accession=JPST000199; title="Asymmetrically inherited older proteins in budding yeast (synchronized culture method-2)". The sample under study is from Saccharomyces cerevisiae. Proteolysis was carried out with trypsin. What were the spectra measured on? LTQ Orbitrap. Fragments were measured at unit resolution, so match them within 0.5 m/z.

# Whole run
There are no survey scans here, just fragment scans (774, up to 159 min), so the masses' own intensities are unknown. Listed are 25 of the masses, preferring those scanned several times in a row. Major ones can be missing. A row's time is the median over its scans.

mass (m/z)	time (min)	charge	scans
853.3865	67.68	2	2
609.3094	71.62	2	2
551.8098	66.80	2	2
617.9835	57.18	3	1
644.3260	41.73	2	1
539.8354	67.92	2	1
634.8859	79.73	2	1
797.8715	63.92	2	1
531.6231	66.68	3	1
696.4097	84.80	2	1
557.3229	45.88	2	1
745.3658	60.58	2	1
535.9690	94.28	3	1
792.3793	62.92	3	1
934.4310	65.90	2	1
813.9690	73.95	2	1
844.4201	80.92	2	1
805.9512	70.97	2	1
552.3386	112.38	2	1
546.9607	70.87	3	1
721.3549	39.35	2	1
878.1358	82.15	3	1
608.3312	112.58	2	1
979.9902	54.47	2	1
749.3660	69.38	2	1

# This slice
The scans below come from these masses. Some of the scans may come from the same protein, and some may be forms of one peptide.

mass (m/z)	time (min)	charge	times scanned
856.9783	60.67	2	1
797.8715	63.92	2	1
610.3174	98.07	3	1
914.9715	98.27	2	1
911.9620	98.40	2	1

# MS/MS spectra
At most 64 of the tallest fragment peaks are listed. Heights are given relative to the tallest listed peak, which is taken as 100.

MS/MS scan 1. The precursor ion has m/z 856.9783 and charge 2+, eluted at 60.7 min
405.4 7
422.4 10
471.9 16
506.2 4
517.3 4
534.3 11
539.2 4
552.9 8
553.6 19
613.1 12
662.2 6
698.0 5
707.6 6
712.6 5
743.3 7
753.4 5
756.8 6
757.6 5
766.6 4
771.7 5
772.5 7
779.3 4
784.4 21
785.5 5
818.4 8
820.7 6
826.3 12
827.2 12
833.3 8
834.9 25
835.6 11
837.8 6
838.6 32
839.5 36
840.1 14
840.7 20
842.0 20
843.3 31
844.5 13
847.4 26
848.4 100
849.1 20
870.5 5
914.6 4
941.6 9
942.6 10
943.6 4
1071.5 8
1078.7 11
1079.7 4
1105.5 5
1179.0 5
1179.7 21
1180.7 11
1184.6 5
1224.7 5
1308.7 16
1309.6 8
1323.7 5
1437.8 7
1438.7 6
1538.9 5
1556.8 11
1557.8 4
Assigned peaks: y8 (870.5), y9 +A (941.6), y10 +H (1078.7), y11 +T (1179.7), y12 +E (1308.7), y13 +E (1437.8), b3 +R(+6.02)LE (405.4), b4 +E (534.3), b6 +TH (772.5), b7 +A (843.3), b7 2+ (422.4), b8 +V (942.6), b9 +Y (1105.5), b9 2+ (553.6), y7-H2O (753.4), b4-NH3 (517.3), a4 (506.2), precursor-H2O 2+ (848.4), b8 M+1 (943.6), y10 M+1 (1079.7), y11 M+1 (1180.7), y12 M+1 (1309.6), y13 M+1 (1438.7)
Sequence: R(+6.02)LEETHAVYLVASGR(+6.02), 99%
Protein: Aspartate aminotransferase, cytoplasmic (AAT2, P23542)

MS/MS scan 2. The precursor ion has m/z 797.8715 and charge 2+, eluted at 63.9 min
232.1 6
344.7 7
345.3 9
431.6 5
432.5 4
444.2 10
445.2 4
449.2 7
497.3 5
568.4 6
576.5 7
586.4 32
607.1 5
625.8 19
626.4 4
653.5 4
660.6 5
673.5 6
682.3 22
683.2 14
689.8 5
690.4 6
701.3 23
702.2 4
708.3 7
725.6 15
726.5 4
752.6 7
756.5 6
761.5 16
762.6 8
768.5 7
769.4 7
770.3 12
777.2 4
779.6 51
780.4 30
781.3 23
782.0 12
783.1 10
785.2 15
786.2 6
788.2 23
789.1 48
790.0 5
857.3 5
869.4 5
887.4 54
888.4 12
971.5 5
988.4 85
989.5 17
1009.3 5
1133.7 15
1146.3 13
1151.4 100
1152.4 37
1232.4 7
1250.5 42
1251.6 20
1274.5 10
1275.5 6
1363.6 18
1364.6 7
Assigned peaks: y4 (449.2), y5 +H (586.4), y6 +D (701.3), y7 +W (887.4), y8 +T (988.4), y9 +Y (1151.4), y10 +V (1250.5), y10 2+ (625.8), y11 +I (1363.6), y11 2+ (682.3), b2 +AC(+57.02) (232.1), b4 +IV (444.2), b6 +YT (708.3), b8 +WD (1009.3), b9 +H (1146.3), b10 +Q (1274.5), y7-H2O (869.4), y8-NH3 (971.5), y10-H2O (1232.4), b6-H2O (690.4), precursor-H2O 2+ (789.1), y6 M+1 (702.2), y7 M+1 (888.4), y8 M+1 (989.5), y9 M+1 (1152.4), y10 M+1 (1251.6), b10 M+1 (1275.5), y11 M+1 (1364.6)
Sequence: AC(+57.02)IVYTWDHQSSK, 99%
Protein: Protein SLA2 (SLA2, P33338)

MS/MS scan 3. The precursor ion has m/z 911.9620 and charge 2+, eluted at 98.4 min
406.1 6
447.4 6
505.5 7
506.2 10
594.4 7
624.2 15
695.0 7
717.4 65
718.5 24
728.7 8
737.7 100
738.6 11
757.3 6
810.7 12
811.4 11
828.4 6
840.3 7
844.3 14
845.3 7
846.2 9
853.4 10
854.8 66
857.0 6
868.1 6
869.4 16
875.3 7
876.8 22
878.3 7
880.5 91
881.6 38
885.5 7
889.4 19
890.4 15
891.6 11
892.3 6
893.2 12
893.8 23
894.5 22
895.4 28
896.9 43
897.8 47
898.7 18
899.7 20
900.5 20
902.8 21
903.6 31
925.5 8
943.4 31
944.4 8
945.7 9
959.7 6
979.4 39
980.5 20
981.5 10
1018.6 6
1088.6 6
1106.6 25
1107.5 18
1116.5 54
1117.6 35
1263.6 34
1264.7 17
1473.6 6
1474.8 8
Assigned peaks: y7 (717.4), y8 +Y (880.5), y9 +V (979.4), y10 +H (1116.5), y11 +F (1263.6), y13 2+ +PI (737.7), y15 2+ +SF (854.8), b4 (447.4), b7 +IFH (844.3), b8 +V (943.4), b9 +Y (1106.6), b8-H2O (925.5), b9-H2O (1088.6), precursor-H2O 2+ (902.8), y7 M+1 (718.5), b7 M+1 (845.3), y8 M+1 (881.6), b8 M+1 (944.4), y9 M+1 (980.5), b9 M+1 (1107.5), y10 M+1 (1117.6), y11 M+1 (1264.7)
Sequence: DSFPIFHVYPSSSLAR, 99%
Protein: Protein SDS24 (SDS24, P38314)

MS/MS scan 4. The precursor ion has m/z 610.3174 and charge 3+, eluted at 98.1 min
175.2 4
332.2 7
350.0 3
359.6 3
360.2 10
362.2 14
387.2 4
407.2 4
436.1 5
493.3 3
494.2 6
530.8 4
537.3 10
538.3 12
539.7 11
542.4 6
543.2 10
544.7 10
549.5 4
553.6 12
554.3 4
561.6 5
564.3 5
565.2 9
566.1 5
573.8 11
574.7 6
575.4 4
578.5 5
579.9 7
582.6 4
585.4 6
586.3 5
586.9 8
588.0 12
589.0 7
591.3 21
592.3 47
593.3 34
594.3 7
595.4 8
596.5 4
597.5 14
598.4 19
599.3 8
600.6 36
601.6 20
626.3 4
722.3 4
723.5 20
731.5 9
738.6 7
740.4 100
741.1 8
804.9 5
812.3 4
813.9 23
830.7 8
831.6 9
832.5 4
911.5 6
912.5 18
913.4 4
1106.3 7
Assigned peaks: y6 (626.3), y7 +P (723.5), y7 2+ (362.2), y9 2+ +VY (493.3), y13 2+ (740.4), y14 2+ +F (813.9), b3 +DSF (350.0), y13-H2O 2+ (731.5), b3-H2O (332.2), a2 (175.2), b9 2+ or y10-NH3 2+ (553.6)
Sequence: DSFPIFHVYPSSSLAR(+6.02), 85%
Protein: Protein SDS24 (SDS24, P38314)

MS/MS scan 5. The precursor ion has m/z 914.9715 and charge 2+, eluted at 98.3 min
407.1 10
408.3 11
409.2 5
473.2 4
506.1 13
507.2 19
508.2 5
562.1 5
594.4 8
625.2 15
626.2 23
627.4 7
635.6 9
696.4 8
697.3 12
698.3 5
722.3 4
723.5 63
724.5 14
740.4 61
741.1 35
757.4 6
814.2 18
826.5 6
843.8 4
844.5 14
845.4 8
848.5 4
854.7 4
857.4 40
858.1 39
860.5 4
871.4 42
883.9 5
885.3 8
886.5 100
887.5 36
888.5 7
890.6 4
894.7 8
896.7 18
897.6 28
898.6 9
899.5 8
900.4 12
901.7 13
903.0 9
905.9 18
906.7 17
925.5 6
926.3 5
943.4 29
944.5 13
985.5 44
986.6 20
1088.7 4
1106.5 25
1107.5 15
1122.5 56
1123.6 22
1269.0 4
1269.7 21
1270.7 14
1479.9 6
Same neutral mass as scan 4, at another charge and at about the same time. Recurring here: that scan's y6, y7, y13 2+ and y14 2+.
Assigned peaks: y6 (626.2), y7 +P (723.5), y8 +Y (886.5), y9 +V (985.5), y10 +H (1122.5), y11 +F (1269.7), y11 2+ (635.6), y13 +PI (1479.9), y13 2+ (740.4), y14 2+ +F (814.2), y15 2+ +S (857.4), b7 (844.5), b8 +V (943.4), b9 +Y (1106.5), y15-H2O 2+ (848.5), b7-H2O (826.5), b8-H2O (925.5), precursor-H2O 2+ (905.9), y6 M+1 (627.4), y7 M+1 (724.5), b7 M+1 (845.4), y8 M+1 (887.5), b8 M+1 (944.5), y9 M+1 (986.6), b9 M+1 (1107.5), y10 M+1 (1123.6), y11 M+1 (1270.7)
Sequence: DSFPIFHVYPSSSLAR(+6.02), 99%
Protein: Protein SDS24 (SDS24, P38314)

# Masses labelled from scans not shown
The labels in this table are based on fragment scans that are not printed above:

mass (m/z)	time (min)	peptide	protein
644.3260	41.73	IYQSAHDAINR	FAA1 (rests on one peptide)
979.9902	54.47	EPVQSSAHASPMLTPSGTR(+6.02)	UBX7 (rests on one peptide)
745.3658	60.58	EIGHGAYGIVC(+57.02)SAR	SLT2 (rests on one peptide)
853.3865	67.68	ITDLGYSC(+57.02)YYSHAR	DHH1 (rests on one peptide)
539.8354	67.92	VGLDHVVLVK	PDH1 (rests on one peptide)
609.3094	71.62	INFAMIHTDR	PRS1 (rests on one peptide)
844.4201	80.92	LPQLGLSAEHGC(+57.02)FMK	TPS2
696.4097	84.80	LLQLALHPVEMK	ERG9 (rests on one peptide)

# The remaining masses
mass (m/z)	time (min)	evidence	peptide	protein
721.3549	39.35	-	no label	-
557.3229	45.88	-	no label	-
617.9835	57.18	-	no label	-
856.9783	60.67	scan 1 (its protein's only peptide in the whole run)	R(+6.02)LEETHAVYLVASGR(+6.02)	AAT2 (rests on one peptide)
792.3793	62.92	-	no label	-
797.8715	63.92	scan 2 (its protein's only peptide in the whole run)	AC(+57.02)IVYTWDHQSSK	SLA2 (rests on one peptide)
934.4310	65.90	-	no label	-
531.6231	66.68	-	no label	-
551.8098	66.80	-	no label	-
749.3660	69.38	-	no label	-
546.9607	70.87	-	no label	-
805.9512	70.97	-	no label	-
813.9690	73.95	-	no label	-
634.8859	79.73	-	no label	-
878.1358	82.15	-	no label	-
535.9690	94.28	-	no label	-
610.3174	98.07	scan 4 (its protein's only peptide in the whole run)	DSFPIFHVYPSSSLAR(+6.02)	SDS24 (rests on one peptide)
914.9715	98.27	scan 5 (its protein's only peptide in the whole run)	DSFPIFHVYPSSSLAR(+6.02)	SDS24 (rests on one peptide)
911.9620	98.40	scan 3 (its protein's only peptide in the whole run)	DSFPIFHVYPSSSLAR	SDS24 (rests on one peptide)
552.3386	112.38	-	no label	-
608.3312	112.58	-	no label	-